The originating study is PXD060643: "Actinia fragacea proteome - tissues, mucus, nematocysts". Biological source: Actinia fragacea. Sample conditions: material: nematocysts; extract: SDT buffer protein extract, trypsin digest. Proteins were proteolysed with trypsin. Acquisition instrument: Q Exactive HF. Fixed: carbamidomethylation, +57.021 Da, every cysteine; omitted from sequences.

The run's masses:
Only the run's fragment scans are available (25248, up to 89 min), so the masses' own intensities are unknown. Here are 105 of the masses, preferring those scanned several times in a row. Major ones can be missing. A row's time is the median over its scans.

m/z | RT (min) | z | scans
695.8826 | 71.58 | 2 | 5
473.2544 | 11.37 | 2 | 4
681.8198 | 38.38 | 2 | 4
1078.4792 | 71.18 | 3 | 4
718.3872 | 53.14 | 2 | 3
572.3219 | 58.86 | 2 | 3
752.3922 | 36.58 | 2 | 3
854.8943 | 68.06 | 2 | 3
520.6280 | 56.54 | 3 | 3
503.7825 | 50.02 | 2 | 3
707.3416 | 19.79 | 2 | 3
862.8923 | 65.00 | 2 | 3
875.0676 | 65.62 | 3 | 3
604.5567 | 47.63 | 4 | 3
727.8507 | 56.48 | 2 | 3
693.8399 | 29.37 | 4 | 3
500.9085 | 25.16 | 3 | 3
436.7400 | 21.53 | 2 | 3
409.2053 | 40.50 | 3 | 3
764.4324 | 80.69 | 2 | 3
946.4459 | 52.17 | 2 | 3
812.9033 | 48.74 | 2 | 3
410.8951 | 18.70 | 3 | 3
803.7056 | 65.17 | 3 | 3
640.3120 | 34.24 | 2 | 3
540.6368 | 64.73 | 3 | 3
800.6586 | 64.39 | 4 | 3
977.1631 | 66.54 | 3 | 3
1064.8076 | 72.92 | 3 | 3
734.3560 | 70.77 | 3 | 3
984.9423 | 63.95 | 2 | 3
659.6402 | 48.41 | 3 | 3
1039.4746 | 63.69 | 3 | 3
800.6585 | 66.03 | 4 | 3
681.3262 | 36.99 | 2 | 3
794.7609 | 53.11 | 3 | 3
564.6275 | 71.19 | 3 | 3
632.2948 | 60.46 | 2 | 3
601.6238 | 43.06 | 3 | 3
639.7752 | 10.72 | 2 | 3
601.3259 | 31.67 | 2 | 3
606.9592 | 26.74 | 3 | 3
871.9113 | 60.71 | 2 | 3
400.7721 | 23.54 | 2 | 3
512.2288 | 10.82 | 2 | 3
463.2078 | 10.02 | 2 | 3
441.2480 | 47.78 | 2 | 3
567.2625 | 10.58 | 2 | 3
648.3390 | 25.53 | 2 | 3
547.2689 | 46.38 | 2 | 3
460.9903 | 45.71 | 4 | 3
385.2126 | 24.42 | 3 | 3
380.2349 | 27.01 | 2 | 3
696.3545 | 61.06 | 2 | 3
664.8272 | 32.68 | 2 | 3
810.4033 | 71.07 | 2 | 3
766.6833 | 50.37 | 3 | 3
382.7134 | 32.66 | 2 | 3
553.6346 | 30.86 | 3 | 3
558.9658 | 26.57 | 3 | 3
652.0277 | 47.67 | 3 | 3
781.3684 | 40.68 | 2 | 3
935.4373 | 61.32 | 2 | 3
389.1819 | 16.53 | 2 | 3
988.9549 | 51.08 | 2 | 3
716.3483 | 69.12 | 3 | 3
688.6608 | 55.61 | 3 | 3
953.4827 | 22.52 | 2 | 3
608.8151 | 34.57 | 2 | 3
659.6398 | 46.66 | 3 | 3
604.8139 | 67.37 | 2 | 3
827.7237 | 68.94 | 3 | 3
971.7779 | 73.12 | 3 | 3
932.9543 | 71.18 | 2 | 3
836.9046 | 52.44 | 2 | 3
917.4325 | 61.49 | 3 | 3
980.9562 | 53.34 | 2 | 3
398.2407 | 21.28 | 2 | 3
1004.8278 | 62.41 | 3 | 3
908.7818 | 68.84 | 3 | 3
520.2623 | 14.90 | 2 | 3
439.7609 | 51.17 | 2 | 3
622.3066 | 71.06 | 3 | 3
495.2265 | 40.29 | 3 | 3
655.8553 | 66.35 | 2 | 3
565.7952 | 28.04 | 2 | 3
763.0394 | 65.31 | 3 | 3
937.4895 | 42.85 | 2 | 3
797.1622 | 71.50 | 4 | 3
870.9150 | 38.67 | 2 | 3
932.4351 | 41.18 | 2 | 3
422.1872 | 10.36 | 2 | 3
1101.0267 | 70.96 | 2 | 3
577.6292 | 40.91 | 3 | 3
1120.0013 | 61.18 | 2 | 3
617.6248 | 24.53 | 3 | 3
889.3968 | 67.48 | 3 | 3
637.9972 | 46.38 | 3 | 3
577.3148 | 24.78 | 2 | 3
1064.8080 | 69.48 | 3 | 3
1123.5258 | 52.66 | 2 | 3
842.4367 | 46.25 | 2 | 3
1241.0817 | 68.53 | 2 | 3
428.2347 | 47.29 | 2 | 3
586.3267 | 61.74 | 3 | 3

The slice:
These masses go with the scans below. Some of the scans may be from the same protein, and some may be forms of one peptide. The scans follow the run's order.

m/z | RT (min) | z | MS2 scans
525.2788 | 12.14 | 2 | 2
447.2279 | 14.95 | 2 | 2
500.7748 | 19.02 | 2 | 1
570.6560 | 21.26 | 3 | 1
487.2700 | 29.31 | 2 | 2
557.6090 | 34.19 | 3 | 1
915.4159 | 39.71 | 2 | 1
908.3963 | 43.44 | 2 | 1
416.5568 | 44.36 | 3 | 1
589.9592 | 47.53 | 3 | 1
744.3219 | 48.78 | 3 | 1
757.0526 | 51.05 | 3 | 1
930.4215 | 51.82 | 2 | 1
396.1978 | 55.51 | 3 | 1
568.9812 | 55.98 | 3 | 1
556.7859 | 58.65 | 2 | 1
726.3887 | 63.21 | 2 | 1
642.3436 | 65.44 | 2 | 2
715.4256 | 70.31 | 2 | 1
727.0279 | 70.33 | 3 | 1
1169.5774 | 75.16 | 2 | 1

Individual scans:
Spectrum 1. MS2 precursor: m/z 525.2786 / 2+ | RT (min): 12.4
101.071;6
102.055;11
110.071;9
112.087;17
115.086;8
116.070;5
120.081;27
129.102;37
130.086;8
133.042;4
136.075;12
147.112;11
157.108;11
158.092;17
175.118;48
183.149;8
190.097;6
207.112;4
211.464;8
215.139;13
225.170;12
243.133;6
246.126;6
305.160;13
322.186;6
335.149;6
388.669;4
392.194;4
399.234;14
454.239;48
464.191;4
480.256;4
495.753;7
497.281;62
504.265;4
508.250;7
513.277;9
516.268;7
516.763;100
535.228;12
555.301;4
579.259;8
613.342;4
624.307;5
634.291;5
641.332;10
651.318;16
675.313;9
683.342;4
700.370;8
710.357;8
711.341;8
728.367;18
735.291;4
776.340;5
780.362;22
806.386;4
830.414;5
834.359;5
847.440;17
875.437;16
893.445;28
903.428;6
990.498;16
Best hit: RIENQSFR [99%]
From: Polyamine oxidase 1-like (LOC116306661, A0A6P8J550, Actinia tenebrosa)
Assignments:
| m/z | ion |
|---|---|
| 175.118 | y1 |
| 322.186 | y2 |
| 651.318 | y5 |
| 780.362 | y6 |
| 893.445 | y7 |
| 399.234 | b3 |
| 513.277 | b4 |
| 641.332 | b5 |
| 728.367 | b6 |
| 875.437 | b7 |
| 157.108 | y1-18 |
| 158.092 | y1-17 |
| 305.160 | y2-17 |
| 392.194 | y3-17 |
| 634.291 | y5-17 |
| 624.307 | b5-17 |
| 710.357 | b6-18 |
| 711.341 | b6-17 |
| 613.342 | a5 |
| 700.370 | a6 |
| 847.440 | a7 |
| 516.268 | prec-18^2 |
| 516.763 | prec-17^2 |
| 215.139 | internal IE-28 |
| 243.133 | internal IE |
| 101.071 | imm Q |
| 102.055 | imm E |
| 112.087 | imm R-17 |
| 120.081 | imm F |

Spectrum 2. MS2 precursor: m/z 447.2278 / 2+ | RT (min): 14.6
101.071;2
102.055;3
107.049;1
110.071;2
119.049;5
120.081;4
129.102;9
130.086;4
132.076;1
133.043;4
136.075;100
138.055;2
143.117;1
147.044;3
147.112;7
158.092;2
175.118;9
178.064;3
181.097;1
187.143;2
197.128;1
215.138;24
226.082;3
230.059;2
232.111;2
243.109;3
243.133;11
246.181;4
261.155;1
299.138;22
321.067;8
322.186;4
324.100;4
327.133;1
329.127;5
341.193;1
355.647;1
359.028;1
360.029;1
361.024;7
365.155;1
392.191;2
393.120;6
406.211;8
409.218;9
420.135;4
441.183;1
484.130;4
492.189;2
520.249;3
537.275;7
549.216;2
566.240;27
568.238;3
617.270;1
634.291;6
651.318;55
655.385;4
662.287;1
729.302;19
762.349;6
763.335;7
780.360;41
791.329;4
Against scan 1, the neutral mass is about 156.10 Da lighter. Shared peaks include that scan's y1, y2, y5 and y6. Moved by the same mass: that scan's b3 to 243.133 (b2 here).
Best hit: IENQSFR [99%]
From: Polyamine oxidase 1-like (LOC116306661, A0A6P8J550, Actinia tenebrosa)
Assignments:
| m/z | ion |
|---|---|
| 175.118 | y1 |
| 322.186 | y2 |
| 409.218 | y3 |
| 537.275 | y4 |
| 651.318 | y5 |
| 780.360 | y6 |
| 243.133 | b2 |
| 158.092 | y1-17 |
| 392.191 | y3-17 |
| 520.249 | y4-17 |
| 634.291 | y5-17 |
| 762.349 | y6-18 |
| 763.335 | y6-17 |
| 215.138 | a2 |
| 101.071 | imm Q |
| 102.055 | imm E |
| 120.081 | imm F |

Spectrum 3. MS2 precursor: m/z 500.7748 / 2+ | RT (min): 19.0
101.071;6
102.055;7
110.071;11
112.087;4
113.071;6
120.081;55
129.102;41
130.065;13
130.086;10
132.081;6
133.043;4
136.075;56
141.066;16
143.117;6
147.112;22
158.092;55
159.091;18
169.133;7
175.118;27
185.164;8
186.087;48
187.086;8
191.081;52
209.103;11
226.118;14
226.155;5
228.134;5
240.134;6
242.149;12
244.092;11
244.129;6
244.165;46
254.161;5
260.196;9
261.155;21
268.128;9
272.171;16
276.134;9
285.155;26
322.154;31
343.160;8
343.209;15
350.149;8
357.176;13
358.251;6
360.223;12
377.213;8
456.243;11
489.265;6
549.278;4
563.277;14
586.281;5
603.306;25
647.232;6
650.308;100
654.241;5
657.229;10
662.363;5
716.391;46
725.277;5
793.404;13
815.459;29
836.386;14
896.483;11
Best hit: NAVINEVNK [99%]
From: Ectonucleoside triphosphate diphosphohydrolase 1-like (LOC116307083, A0A6P8J528, Actinia tenebrosa)
Assignments:
| m/z | ion |
|---|---|
| 147.112 | y1 |
| 261.155 | y2 |
| 360.223 | y3 |
| 489.265 | y4 |
| 603.306 | y5 |
| 716.391 | y6 |
| 815.459 | y7 |
| 186.087 | b2 |
| 285.155 | b3 |
| 129.102 | y1-18 |
| 130.086 | y1-17 |
| 244.129 | y2-17 |
| 586.281 | y5-17 |
| 268.128 | b3-17 |
| 158.092 | a2 |
| 343.160 | internal NEV |
| 357.176 | internal INE |
| 456.243 | internal VINE |
| 102.055 | imm E |

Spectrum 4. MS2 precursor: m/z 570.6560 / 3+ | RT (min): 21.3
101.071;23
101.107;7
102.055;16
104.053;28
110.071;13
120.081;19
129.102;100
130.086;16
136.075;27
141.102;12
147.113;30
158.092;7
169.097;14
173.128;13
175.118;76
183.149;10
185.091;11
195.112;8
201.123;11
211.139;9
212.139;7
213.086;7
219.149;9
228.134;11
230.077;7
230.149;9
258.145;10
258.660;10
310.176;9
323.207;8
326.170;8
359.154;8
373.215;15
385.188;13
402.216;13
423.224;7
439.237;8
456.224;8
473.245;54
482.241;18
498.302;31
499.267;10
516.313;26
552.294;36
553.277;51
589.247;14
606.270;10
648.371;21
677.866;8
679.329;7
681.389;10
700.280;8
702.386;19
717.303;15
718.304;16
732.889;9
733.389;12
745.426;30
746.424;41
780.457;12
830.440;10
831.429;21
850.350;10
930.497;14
Best hit: KVQPDLVVETKPSNR [99%]
From: Zinc finger RNA-binding protein-like (LOC116290562, A0A6P8HAJ9, Actinia tenebrosa)
Assignments:
| m/z | ion |
|---|---|
| 175.118 | y1 |
| 473.245 | y4 |
| 702.386 | y6 |
| 831.429 | y7 |
| 930.497 | y8 |
| 677.866 | y12^2 |
| 681.389 | b6 |
| 780.457 | b7 |
| 158.092 | y1-17 |
| 732.889 | y13-18^2 |
| 733.389 | y13-17^2 |
| 101.107 | a1 |
| 326.170 | internal PDL |
| 101.071 | imm Q |
| 102.055 | imm E |
Likely also present: KDDTEQMNPPKFEK (3+, m/z 569.61): y1 147.113, b3 359.154, y3 423.224, b5 589.247, y5 648.371, b6 717.303, y6 745.426

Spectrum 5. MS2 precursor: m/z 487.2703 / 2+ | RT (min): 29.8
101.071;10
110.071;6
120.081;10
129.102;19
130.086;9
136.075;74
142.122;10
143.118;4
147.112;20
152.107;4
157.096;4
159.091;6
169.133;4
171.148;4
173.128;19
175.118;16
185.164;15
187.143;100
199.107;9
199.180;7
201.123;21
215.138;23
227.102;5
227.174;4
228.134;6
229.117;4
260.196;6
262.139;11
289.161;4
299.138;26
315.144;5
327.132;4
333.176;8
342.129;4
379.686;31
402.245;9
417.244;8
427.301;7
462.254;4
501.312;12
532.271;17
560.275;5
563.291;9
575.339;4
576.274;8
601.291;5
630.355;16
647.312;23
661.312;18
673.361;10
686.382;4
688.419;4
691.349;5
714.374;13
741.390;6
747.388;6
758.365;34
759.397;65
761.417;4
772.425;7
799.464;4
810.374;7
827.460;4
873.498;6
Best hit: TIEEVINR [99%]
From: threonine--tRNA ligase (LOC116290783, A0A6P8HM74, Actinia tenebrosa)
Assignments:
| m/z | ion |
|---|---|
| 175.118 | y1 |
| 289.161 | y2 |
| 402.245 | y3 |
| 501.312 | y4 |
| 630.355 | y5 |
| 759.397 | y6 |
| 215.138 | b2 |
| 741.390 | y6-18 |
| 187.143 | a2 |
Likely also present: YYAGWADK (2+, m/z 487.23): y1 147.112, y2 262.139, b2 327.132, y3 333.176, y5 576.274, y6 647.312, y7 810.374

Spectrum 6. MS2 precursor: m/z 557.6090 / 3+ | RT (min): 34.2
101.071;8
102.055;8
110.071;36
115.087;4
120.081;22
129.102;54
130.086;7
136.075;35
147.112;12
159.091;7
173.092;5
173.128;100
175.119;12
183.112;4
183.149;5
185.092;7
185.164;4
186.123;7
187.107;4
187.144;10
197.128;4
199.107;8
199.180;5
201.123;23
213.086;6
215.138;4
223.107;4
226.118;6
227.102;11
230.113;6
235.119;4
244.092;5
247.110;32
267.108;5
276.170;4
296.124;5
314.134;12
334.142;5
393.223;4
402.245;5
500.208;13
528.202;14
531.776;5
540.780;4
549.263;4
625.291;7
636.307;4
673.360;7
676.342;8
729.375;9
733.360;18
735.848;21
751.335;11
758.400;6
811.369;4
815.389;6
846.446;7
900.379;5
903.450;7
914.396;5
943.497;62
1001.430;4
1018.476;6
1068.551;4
Best hit: SLSSSEHPLGPGEAFR [99%]
From: Zinc finger RNA-binding protein-like (LOC116290562, A0A6P8HAJ9, Actinia tenebrosa)
Assignments:
| m/z | ion |
|---|---|
| 175.119 | y1 |
| 393.223 | y3 |
| 676.342 | y6 |
| 733.360 | y7 |
| 846.446 | y8 |
| 943.497 | y9 |
| 540.780 | y10^2 |
| 735.848 | y14^2 |
| 201.123 | b2 |
| 531.776 | y10-18^2 |
| 183.112 | b2-18 |
| 173.128 | a2 |
| 235.119 | internal HP |
| 267.108 | internal EH |
| 102.055 | imm E |
| 110.071 | imm H |
| 120.081 | imm F |

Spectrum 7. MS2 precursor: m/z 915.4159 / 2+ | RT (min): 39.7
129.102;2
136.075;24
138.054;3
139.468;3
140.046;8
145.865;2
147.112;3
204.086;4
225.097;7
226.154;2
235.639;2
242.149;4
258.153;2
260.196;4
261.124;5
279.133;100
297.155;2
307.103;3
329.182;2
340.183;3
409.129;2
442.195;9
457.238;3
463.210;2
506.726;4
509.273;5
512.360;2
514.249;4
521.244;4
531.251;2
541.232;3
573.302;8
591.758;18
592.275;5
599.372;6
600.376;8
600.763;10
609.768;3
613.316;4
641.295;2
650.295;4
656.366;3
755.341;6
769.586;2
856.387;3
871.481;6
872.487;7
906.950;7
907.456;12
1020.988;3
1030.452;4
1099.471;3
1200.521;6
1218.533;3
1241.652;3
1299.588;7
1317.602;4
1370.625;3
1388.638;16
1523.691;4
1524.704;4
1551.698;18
Best hit: SHPAQAYTSSSTVAYPY [99%]
From: Zinc finger RNA-binding protein-like (LOC116290562, A0A6P8HAJ9, Actinia tenebrosa)
Assignments:
| m/z | ion |
|---|---|
| 279.133 | y2 |
| 442.195 | y3 |
| 225.097 | b2 |
| 521.244 | b5 |
| 592.275 | b6 |
| 755.341 | b7 |
| 856.387 | b8 |
| 1030.452 | b10 |
| 1218.533 | b12 |
| 609.768 | b12^2 |
| 1317.602 | b13 |
| 1388.638 | b14 |
| 1551.698 | b15 |
| 261.124 | y2-18 |
| 463.210 | b9-18^2 |
| 506.726 | b10-18^2 |
| 1099.471 | b11-18 |
| 1200.521 | b12-18 |
| 600.763 | b12-18^2 |
| 1299.588 | b13-18 |
| 650.295 | b13-18^2 |
| 1370.625 | b14-18 |
| 297.155 | internal PAQ |
| 531.251 | internal PAQAY |
| 136.075 | imm Y |

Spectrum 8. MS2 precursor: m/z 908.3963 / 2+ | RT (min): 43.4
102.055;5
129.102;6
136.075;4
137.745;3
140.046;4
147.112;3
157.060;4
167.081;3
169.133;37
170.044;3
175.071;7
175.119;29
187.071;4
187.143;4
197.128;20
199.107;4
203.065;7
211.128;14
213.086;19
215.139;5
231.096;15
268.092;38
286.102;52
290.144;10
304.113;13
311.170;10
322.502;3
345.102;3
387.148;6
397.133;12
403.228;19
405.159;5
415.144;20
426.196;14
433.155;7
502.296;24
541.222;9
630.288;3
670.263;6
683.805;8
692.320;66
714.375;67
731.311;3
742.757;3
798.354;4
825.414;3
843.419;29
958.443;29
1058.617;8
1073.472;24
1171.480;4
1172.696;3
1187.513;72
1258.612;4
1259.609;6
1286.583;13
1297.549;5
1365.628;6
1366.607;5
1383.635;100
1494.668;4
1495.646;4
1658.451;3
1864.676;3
Best hit: DSTEPVNDDEPDVLDR [99%]
From: Zinc finger RNA-binding protein-like (LOC116290562, A0A6P8HAJ9, Actinia tenebrosa)
Assignments:
| m/z | ion |
|---|---|
| 175.119 | y1 |
| 290.144 | y2 |
| 403.228 | y3 |
| 502.296 | y4 |
| 714.375 | y6 |
| 843.419 | y7 |
| 958.443 | y8 |
| 1073.472 | y9 |
| 1187.513 | y10 |
| 1286.583 | y11 |
| 1383.635 | y12 |
| 692.320 | y12^2 |
| 203.065 | b2 |
| 304.113 | b3 |
| 433.155 | b4 |
| 825.414 | y7-18 |
| 1365.628 | y12-18 |
| 1366.607 | y12-17 |
| 683.805 | y12-17^2 |
| 1494.668 | y13-18 |
| 1495.646 | y13-17 |
| 798.354 | y14-18^2 |
| 286.102 | b3-18 |
| 415.144 | b4-18 |
| 175.071 | a2 |
| 405.159 | a4 |
| 169.133 | internal PV-28 |
| 197.128 | internal PV |
| 213.086 | internal PD |
| 231.096 | internal TE |
| 311.170 | internal PVN |
| 345.102 | internal NDD |
| 426.196 | internal PVND |
| 541.222 | internal PVNDD |
| 670.263 | internal PVNDDE |
| 102.055 | imm E |

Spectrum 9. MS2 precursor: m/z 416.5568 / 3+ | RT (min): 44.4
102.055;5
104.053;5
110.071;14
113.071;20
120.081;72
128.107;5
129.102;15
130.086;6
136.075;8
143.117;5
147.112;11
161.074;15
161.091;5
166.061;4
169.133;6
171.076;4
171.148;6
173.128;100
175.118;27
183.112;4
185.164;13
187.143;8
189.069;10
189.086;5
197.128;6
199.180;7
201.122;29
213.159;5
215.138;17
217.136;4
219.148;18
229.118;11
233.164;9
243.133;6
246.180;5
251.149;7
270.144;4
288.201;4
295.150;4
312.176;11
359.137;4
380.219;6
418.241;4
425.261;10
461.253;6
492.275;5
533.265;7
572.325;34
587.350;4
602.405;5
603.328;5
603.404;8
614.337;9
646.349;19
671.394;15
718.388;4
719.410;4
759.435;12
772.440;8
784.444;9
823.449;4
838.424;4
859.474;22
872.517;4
Best hit: SLGMSTVFIHR [99%]
From: 5-oxoprolinase-like (LOC116292573, A0A6P8HIV0, Actinia tenebrosa)
Assignments:
| m/z | ion |
|---|---|
| 175.118 | y1 |
| 312.176 | y2 |
| 425.261 | y3 |
| 572.325 | y4 |
| 671.394 | y5 |
| 772.440 | y6 |
| 859.474 | y7 |
| 201.122 | b2 |
| 295.150 | y2-17 |
| 183.112 | b2-18 |
| 173.128 | a2 |
| 161.074 | internal GM-28 |
| 161.091 | internal ST-28 |
| 171.076 | internal ST-18 |
| 189.069 | internal GM |
| 189.086 | internal ST |
| 251.149 | internal IH |
| 104.053 | imm M |
| 110.071 | imm H |
| 120.081 | imm F |

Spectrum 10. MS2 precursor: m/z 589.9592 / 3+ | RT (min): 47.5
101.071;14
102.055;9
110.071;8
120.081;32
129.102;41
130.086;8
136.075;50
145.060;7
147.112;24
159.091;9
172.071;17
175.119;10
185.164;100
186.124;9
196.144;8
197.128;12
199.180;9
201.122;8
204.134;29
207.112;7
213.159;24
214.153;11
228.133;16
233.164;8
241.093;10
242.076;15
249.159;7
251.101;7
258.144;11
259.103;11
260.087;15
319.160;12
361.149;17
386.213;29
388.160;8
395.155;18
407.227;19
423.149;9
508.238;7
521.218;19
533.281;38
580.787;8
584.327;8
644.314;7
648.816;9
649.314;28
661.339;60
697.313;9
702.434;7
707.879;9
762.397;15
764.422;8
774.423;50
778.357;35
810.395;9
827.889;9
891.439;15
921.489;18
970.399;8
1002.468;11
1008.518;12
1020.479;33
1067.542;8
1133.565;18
Best hit: IVGSDYLEEIKSDDGK [99%]
From: Zinc finger RNA-binding protein-like (LOC116290562, A0A6P8HAJ9, Actinia tenebrosa)
Assignments:
| m/z | ion |
|---|---|
| 147.112 | y1 |
| 204.134 | y2 |
| 319.160 | y3 |
| 521.218 | y5 |
| 649.314 | y6 |
| 762.397 | y7 |
| 891.439 | y8 |
| 1020.479 | y9 |
| 1133.565 | y10 |
| 648.816 | y11^2 |
| 778.357 | y14^2 |
| 827.889 | y15^2 |
| 213.159 | b2 |
| 129.102 | y1-18 |
| 130.086 | y1-17 |
| 186.124 | y2-18 |
| 1002.468 | y9-18 |
| 185.164 | a2 |
| 242.076 | internal GSD-18 |
| 260.087 | internal GSD |
| 423.149 | internal GSDY |
| 102.055 | imm E |
| 136.075 | imm Y |

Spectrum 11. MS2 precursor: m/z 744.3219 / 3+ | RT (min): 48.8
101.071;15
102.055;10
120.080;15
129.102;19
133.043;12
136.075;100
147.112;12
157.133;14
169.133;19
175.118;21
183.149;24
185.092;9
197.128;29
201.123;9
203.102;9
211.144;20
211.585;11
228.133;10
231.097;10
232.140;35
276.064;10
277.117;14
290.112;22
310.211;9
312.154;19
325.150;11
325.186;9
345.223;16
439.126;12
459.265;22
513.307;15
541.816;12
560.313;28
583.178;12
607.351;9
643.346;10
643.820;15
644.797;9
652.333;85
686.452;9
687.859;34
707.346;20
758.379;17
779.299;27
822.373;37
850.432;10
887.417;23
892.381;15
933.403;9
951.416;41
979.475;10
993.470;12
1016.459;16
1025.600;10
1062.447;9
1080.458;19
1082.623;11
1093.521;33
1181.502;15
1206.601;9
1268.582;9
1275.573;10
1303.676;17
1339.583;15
Best hit: GSYCDPVLGTTEEDM(ox)TNLGR [99%]
From: Polyamine oxidase 1-like (LOC116306661, A0A6P8J550, Actinia tenebrosa)
Assignments:
| m/z | ion |
|---|---|
| 175.118 | y1 |
| 232.140 | y2 |
| 345.223 | y3 |
| 459.265 | y4 |
| 560.313 | y5 |
| 707.346 | y6 |
| 822.373 | y7 |
| 951.416 | y8 |
| 1080.458 | y9 |
| 1181.502 | y10 |
| 1339.583 | y12 |
| 583.178 | b5 |
| 779.299 | b7 |
| 892.381 | b8 |
| 643.346 | y6-64 |
| 758.379 | y7-64 |
| 887.417 | y8-64 |
| 933.403 | y8-18 |
| 1016.459 | y9-64 |
| 1062.447 | y9-18 |
| 1275.573 | y12-64 |
| 290.112 | b3-18 |
| 310.211 | internal PVL |
| 312.154 | internal DPV |
| 439.126 | internal YCD |
| 102.055 | imm E |
| 133.043 | imm C(cam) |
| 136.075 | imm Y |
Likely also present: AIPLNENEGLYVR (2+, m/z 744.40): y5 607.351, y7 850.432, y8 979.475, y9 1093.521, y10 1206.601

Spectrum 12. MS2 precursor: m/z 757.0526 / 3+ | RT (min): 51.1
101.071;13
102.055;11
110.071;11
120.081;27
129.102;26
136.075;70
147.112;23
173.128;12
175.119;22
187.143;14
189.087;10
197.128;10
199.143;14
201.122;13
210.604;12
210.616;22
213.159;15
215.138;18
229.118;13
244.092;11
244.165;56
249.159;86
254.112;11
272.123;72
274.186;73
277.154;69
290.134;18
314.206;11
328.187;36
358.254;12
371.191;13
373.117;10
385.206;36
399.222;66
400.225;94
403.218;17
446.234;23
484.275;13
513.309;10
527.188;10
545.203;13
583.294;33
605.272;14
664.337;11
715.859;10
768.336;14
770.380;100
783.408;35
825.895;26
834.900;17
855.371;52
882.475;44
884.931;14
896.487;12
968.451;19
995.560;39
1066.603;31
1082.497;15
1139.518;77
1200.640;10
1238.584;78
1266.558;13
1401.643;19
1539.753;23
Best hit: no peptide assigned

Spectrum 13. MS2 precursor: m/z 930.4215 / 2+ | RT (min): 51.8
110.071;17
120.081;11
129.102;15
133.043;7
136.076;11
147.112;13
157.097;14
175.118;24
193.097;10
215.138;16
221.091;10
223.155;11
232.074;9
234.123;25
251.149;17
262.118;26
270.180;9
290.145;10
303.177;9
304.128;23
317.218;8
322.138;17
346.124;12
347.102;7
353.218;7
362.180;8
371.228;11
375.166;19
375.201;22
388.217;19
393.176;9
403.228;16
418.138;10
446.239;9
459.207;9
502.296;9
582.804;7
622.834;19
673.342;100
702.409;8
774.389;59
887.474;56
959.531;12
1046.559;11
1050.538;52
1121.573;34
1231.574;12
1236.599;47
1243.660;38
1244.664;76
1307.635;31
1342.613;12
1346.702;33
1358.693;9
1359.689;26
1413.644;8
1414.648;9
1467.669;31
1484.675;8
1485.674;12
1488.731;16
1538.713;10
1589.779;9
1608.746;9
Best hit: GYTACADAYLTPCIQR [99%]
From: 5-oxoprolinase-like (LOC116292573, A0A6P8HIV0, Actinia tenebrosa)
Assignments:
| m/z | ion |
|---|---|
| 175.118 | y1 |
| 303.177 | y2 |
| 673.342 | y5 |
| 774.389 | y6 |
| 887.474 | y7 |
| 1050.538 | y8 |
| 1121.573 | y9 |
| 1236.599 | y10 |
| 1307.635 | y11 |
| 1467.669 | y12 |
| 1538.713 | y13 |
| 221.091 | b2 |
| 322.138 | b3 |
| 393.176 | b4 |
| 304.128 | b3-18 |
| 375.166 | b4-18 |
| 193.097 | a2 |
| 215.138 | internal LT |
| 232.074 | internal AC |
| 347.102 | internal CAD |
| 418.138 | internal ACAD |
| 133.043 | imm C(cam) |
| 136.076 | imm Y |
Likely also present: GVLTEDPTSQQSLVIDR (2+, m/z 929.48): b2 157.097, b3 270.180, y2 290.145, b4 371.228, y3 403.228, y4 502.296, y6 702.409, y11 1243.660, y12 1358.693

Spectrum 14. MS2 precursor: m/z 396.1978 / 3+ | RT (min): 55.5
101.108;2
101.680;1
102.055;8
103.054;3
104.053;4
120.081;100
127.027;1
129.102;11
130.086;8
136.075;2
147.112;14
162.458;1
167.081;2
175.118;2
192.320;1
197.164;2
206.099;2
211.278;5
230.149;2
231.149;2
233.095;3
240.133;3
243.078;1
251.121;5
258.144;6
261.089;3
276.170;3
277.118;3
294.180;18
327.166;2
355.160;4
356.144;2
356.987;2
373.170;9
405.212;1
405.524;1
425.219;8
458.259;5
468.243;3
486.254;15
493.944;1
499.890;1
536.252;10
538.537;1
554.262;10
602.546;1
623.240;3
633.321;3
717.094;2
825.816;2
Best hit: KEDLFEMFK [99%]
From: threonine--tRNA ligase (LOC116290783, A0A6P8HM74, Actinia tenebrosa)
Assignments:
| m/z | ion |
|---|---|
| 147.112 | y1 |
| 294.180 | y2 |
| 425.219 | y3 |
| 554.262 | y4 |
| 258.144 | b2 |
| 373.170 | b3 |
| 486.254 | b4 |
| 633.321 | b5 |
| 129.102 | y1-18 |
| 130.086 | y1-17 |
| 276.170 | y2-18 |
| 536.252 | y4-18 |
| 240.133 | b2-18 |
| 355.160 | b3-18 |
| 356.144 | b3-17 |
| 468.243 | b4-18 |
| 101.108 | a1 |
| 230.149 | a2 |
| 458.259 | a4 |
| 233.095 | internal EM-28 |
| 243.078 | internal EM-18 |
| 261.089 | internal EM |
| 277.118 | internal FE |
| 102.055 | imm E |
| 104.053 | imm M |
| 120.081 | imm F |

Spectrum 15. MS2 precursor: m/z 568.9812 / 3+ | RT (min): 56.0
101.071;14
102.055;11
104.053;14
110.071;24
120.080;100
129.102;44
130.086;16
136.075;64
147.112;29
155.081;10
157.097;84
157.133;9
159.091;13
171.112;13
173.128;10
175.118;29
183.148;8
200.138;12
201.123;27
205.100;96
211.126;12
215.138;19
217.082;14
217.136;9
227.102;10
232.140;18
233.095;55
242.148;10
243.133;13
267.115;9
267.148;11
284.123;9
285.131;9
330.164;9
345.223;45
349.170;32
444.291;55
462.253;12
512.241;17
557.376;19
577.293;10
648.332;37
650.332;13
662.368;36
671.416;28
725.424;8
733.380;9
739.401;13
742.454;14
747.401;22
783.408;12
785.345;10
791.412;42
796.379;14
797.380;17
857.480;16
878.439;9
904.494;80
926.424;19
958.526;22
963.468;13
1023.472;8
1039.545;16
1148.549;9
Best hit: KDGYLAVTDANLVLGR [99%]
From: 5-oxoprolinase-like (LOC116292573, A0A6P8HIV0, Actinia tenebrosa)
Assignments:
| m/z | ion |
|---|---|
| 175.118 | y1 |
| 232.140 | y2 |
| 345.223 | y3 |
| 444.291 | y4 |
| 557.376 | y5 |
| 671.416 | y6 |
| 742.454 | y7 |
| 857.480 | y8 |
| 958.526 | y9 |
| 577.293 | b5 |
| 648.332 | b6 |
| 747.401 | b7 |
| 963.468 | b9 |
| 1148.549 | b11 |
| 725.424 | y7-17 |
| 227.102 | b2-17 |
| 284.123 | b3-17 |
| 136.075 | imm Y |

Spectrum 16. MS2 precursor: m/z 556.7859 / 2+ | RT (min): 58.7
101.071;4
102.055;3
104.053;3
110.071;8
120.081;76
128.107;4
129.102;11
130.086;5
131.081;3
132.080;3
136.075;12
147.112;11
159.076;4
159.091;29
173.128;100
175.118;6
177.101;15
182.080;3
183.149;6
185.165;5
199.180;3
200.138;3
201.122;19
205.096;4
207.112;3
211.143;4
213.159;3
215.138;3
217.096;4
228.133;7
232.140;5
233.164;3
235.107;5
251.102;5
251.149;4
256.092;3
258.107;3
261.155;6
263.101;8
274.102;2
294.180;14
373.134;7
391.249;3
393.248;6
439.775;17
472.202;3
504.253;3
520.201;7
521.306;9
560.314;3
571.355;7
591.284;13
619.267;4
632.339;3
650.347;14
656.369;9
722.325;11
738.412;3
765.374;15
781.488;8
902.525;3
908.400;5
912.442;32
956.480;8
Best hit: SIFDEGAVFK [99%]
From: 5-oxoprolinase-like (LOC116292573, A0A6P8HIV0, Actinia tenebrosa)
Assignments:
| m/z | ion |
|---|---|
| 147.112 | y1 |
| 294.180 | y2 |
| 393.248 | y3 |
| 521.306 | y5 |
| 261.155 | y5^2 |
| 650.347 | y6 |
| 765.374 | y7 |
| 912.442 | y8 |
| 201.122 | b2 |
| 129.102 | y1-18 |
| 130.086 | y1-17 |
| 632.339 | y6-18 |
| 173.128 | a2 |
| 228.133 | internal GAV |
| 235.107 | internal FD-28 |
| 258.107 | internal EGA |
| 263.101 | internal FD |
| 373.134 | internal DEGA |
| 102.055 | imm E |
| 120.081 | imm F |

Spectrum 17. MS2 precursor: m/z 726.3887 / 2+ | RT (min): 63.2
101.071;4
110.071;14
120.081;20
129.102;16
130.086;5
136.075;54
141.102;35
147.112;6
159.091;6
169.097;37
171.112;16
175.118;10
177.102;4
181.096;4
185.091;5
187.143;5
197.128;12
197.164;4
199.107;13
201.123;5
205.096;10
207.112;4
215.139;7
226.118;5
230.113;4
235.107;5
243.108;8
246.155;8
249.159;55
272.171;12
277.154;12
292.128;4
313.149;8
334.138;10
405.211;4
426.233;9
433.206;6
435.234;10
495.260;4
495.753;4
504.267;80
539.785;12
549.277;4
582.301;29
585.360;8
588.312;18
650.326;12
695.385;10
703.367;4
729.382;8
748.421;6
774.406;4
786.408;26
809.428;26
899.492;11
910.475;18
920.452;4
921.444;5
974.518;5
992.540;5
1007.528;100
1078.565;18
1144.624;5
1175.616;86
Best hit: YIPAPTNIFYPR [99%]
From: Polyamine oxidase 1-like (LOC116306661, A0A6P8J550, Actinia tenebrosa)
Assignments:
| m/z | ion |
|---|---|
| 175.118 | y1 |
| 272.171 | y2 |
| 435.234 | y3 |
| 582.301 | y4 |
| 695.385 | y5 |
| 809.428 | y6 |
| 910.475 | y7 |
| 1007.528 | y8 |
| 504.267 | y8^2 |
| 1078.565 | y9 |
| 539.785 | y9^2 |
| 1175.616 | y10 |
| 588.312 | y10^2 |
| 277.154 | b2 |
| 495.260 | y8-18^2 |
| 495.753 | y8-17^2 |
| 249.159 | a2 |
| 141.102 | internal PA-28 |
| 169.097 | internal PA |
| 171.112 | internal PT-28 |
| 181.096 | internal PT-18 |
| 199.107 | internal PT |
| 313.149 | internal PTN |
| 426.233 | internal PTNI |
| 120.081 | imm F |
| 136.075 | imm Y |

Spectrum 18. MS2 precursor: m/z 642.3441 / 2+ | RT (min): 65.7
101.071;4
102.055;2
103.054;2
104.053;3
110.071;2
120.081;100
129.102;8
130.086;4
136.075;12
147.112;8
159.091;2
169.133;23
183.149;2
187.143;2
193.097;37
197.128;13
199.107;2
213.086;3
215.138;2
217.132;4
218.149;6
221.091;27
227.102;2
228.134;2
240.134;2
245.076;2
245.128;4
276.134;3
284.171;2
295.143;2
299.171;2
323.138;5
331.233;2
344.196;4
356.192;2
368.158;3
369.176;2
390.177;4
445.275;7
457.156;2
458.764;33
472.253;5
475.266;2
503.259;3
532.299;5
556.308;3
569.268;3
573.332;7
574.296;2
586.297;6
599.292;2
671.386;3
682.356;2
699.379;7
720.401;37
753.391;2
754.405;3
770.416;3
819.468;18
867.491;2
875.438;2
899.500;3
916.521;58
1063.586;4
Best hit: GYFPVFQNLAK [99%]
From: Polyamine oxidase 1-like (LOC116306661, A0A6P8J550, Actinia tenebrosa)
Assignments:
| m/z | ion |
|---|---|
| 147.112 | y1 |
| 218.149 | y2 |
| 331.233 | y3 |
| 445.275 | y4 |
| 573.332 | y5 |
| 720.401 | y6 |
| 819.468 | y7 |
| 916.521 | y8 |
| 458.764 | y8^2 |
| 1063.586 | y9 |
| 532.299 | y9^2 |
| 221.091 | b2 |
| 368.158 | b3 |
| 129.102 | y1-18 |
| 130.086 | y1-17 |
| 556.308 | y5-17 |
| 899.500 | y8-17 |
| 193.097 | a2 |
| 169.133 | internal PV-28 |
| 197.128 | internal PV |
| 217.132 | internal FP-28 |
| 228.134 | internal NL |
| 245.128 | internal FP |
| 276.134 | internal FQ |
| 299.171 | internal NLA |
| 344.196 | internal FPV |
| 356.192 | internal QNL |
| 390.177 | internal FQN |
| 472.253 | internal PVFQ |
| 503.259 | internal FQNL |
| 586.297 | internal PVFQN |
| 699.379 | internal PVFQNL |
| 101.071 | imm Q |
| 120.081 | imm F |
| 136.075 | imm Y |

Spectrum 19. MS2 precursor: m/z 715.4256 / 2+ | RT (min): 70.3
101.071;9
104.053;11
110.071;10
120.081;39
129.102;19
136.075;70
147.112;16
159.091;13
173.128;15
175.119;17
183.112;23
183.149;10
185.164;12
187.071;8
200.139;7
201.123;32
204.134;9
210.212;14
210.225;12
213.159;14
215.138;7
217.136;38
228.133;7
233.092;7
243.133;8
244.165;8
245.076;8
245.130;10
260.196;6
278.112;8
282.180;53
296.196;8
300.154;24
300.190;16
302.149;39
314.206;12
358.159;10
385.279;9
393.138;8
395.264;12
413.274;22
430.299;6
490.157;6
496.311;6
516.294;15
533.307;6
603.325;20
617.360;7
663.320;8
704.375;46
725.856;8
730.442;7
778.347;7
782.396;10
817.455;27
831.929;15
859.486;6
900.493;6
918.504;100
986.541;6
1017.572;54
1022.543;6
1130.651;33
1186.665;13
Best hit: VTVLVTLTSPIMR [99%]
From: Zinc finger RNA-binding protein-like (LOC116290562, A0A6P8HAJ9, Actinia tenebrosa)
Assignments:
| m/z | ion |
|---|---|
| 175.119 | y1 |
| 516.294 | y4 |
| 603.325 | y5 |
| 704.375 | y6 |
| 817.455 | y7 |
| 918.504 | y8 |
| 1017.572 | y9 |
| 1130.651 | y10 |
| 201.123 | b2 |
| 300.190 | b3 |
| 413.274 | b4 |
| 900.493 | y8-18 |
| 183.112 | b2-18 |
| 282.180 | b3-18 |
| 395.264 | b4-18 |
| 173.128 | a2 |
| 385.279 | a4 |
| 185.164 | internal VL-28 |
| 213.159 | internal VL |
| 215.138 | internal TL |
| 217.136 | internal IM-28 |
| 245.130 | internal IM |
| 296.196 | internal TVL-18 |
| 314.206 | internal TVL |
| 104.053 | imm M |

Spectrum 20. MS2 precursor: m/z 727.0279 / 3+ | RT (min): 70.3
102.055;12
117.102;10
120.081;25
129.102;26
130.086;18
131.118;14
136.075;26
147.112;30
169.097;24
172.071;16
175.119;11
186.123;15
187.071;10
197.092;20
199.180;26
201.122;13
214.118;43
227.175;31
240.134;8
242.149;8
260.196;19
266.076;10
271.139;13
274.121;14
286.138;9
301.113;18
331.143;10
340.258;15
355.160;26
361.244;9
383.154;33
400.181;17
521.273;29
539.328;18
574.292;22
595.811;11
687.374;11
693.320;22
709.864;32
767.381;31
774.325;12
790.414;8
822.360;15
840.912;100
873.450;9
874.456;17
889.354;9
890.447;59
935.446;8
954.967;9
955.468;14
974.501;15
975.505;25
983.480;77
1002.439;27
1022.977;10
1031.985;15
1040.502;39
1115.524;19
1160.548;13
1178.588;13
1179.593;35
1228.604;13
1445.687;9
Best hit: VNGEVFDLDRVLEGDCTLK [99%]
From: threonine--tRNA ligase (LOC116290783, A0A6P8HM74, Actinia tenebrosa)
Assignments:
| m/z | ion |
|---|---|
| 147.112 | y1 |
| 260.196 | y2 |
| 361.244 | y3 |
| 521.273 | y4 |
| 693.320 | y6 |
| 822.360 | y7 |
| 935.446 | y8 |
| 595.811 | y10^2 |
| 709.864 | y12^2 |
| 767.381 | y13^2 |
| 840.912 | y14^2 |
| 890.447 | y15^2 |
| 954.967 | y16^2 |
| 983.480 | y17^2 |
| 1040.502 | y18^2 |
| 214.118 | b2 |
| 271.139 | b3 |
| 400.181 | b4 |
| 129.102 | y1-18 |
| 130.086 | y1-17 |
| 1031.985 | y18-17^2 |
| 197.092 | b2-17 |
| 383.154 | b4-17 |
| 186.123 | a2 |
| 172.071 | internal NG |
| 187.071 | internal GE |
| 286.138 | internal GEV |
| 301.113 | internal NGE |
| 102.055 | imm E |
| 120.081 | imm F |
| 955.468 | y16^2 isotope |

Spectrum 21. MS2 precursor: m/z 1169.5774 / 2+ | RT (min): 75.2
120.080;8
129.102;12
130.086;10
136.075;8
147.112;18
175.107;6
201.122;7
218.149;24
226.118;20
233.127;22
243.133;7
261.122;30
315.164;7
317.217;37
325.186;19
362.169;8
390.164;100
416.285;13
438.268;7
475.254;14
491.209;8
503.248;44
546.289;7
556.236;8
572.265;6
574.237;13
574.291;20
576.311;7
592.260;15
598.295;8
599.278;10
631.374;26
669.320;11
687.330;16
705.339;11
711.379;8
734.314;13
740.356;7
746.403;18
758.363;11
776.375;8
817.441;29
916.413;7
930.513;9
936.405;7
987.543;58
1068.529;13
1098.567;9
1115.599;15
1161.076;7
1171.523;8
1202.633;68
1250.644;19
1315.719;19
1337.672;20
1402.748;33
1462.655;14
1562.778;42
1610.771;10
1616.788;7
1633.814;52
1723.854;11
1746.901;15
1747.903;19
Best hit: TTPYEIACSISQGLADNTVVAK [90%]
From: threonine--tRNA ligase (LOC116290783, A0A6P8HM74, Actinia tenebrosa)
Assignments:
| m/z | ion |
|---|---|
| 147.112 | y1 |
| 218.149 | y2 |
| 317.217 | y3 |
| 416.285 | y4 |
| 631.374 | y6 |
| 746.403 | y7 |
| 817.441 | y8 |
| 930.513 | y9 |
| 987.543 | y10 |
| 1115.599 | y11 |
| 1202.633 | y12 |
| 1315.719 | y13 |
| 1402.748 | y14 |
| 1562.778 | y15 |
| 1633.814 | y16 |
| 1746.901 | y17 |
| 1068.529 | y20^2 |
| 592.260 | b5 |
| 705.339 | b6 |
| 776.375 | b7 |
| 936.405 | b8 |
| 129.102 | y1-18 |
| 130.086 | y1-17 |
| 201.122 | y2-17 |
| 1098.567 | y11-17 |
| 1616.788 | y16-17 |
| 687.330 | b6-18 |
| 758.363 | b7-18 |
| 175.107 | a2 |
| 1161.076 | prec-17^2 |
| 233.127 | internal PY-28 |
| 243.133 | internal EI |
| 261.122 | internal PY |
| 315.164 | internal NTV |
| 362.169 | internal TPY |
| 390.164 | internal PYE |
| 491.209 | internal TPYE |
| 503.248 | internal PYEI |
| 734.314 | internal PYEIAC |
| 136.075 | imm Y |
| 1747.903 | y17 isotope |

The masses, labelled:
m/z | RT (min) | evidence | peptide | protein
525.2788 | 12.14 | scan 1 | RIENQSFR | Polyamine oxidase 1-like (A0A6P8J550)
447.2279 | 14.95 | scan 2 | IENQSFR | Polyamine oxidase 1-like (A0A6P8J550)
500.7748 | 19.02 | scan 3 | NAVINEVNK | Ectonucleoside triphosphate diphosphohydrolase 1-like (A0A6P8J528)
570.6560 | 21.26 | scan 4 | KVQPDLVVETKPSNR | Zinc finger RNA-binding protein-like (A0A6P8HAJ9)
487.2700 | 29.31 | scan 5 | TIEEVINR | threonine--tRNA ligase (A0A6P8HM74)
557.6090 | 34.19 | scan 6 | SLSSSEHPLGPGEAFR | Zinc finger RNA-binding protein-like (A0A6P8HAJ9)
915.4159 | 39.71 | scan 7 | SHPAQAYTSSSTVAYPY | Zinc finger RNA-binding protein-like (A0A6P8HAJ9)
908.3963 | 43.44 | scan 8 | DSTEPVNDDEPDVLDR | Zinc finger RNA-binding protein-like (A0A6P8HAJ9)
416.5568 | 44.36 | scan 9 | SLGMSTVFIHR | 5-oxoprolinase-like (A0A6P8HIV0)
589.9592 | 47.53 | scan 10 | IVGSDYLEEIKSDDGK | Zinc finger RNA-binding protein-like (A0A6P8HAJ9)
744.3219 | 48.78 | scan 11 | GSYCDPVLGTTEEDM(ox)TNLGR | Polyamine oxidase 1-like (A0A6P8J550)
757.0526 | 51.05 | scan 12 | unassigned | -
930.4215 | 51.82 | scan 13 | GYTACADAYLTPCIQR | 5-oxoprolinase-like (A0A6P8HIV0)
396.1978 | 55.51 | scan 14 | KEDLFEMFK | threonine--tRNA ligase (A0A6P8HM74)
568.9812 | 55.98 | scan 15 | KDGYLAVTDANLVLGR | 5-oxoprolinase-like (A0A6P8HIV0)
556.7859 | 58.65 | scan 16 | SIFDEGAVFK | 5-oxoprolinase-like (A0A6P8HIV0)
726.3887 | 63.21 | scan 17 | YIPAPTNIFYPR | Polyamine oxidase 1-like (A0A6P8J550)
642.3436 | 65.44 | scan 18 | GYFPVFQNLAK | Polyamine oxidase 1-like (A0A6P8J550)
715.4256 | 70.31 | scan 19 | VTVLVTLTSPIMR | Zinc finger RNA-binding protein-like (A0A6P8HAJ9)
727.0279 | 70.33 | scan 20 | VNGEVFDLDRVLEGDCTLK | threonine--tRNA ligase (A0A6P8HM74)
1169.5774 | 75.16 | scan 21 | TTPYEIACSISQGLADNTVVAK | threonine--tRNA ligase (A0A6P8HM74)

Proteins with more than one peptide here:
- Scans 1, 2, 11, 17 and 18: 5 peptides of Polyamine oxidase 1-like (LOC116306661, A0A6P8J550, Actinia tenebrosa). These scans cover residues 109-119, 140-147, 164-175 and 184-203 of its 247 residues.
- Scans 4, 6, 7, 8, 10 and 19: 6 peptides of Zinc finger RNA-binding protein-like (LOC116290562, A0A6P8HAJ9, Actinia tenebrosa). These scans cover residues 187-203, 486-501, 536-550, 827-855 and 913-928 of its 1055 residues.
- Scans 5, 14, 20 and 21: 4 peptides of threonine--tRNA ligase (LOC116290783, A0A6P8HM74, Actinia tenebrosa). These scans cover residues 128-168, 251-259 and 728-735 of its 751 residues.
- Scans 9, 13, 15 and 16: 4 peptides of 5-oxoprolinase-like (LOC116292573, A0A6P8HIV0, Actinia tenebrosa). These scans cover residues 238-253, 391-406, 510-520 and 809-818 of its 1234 residues.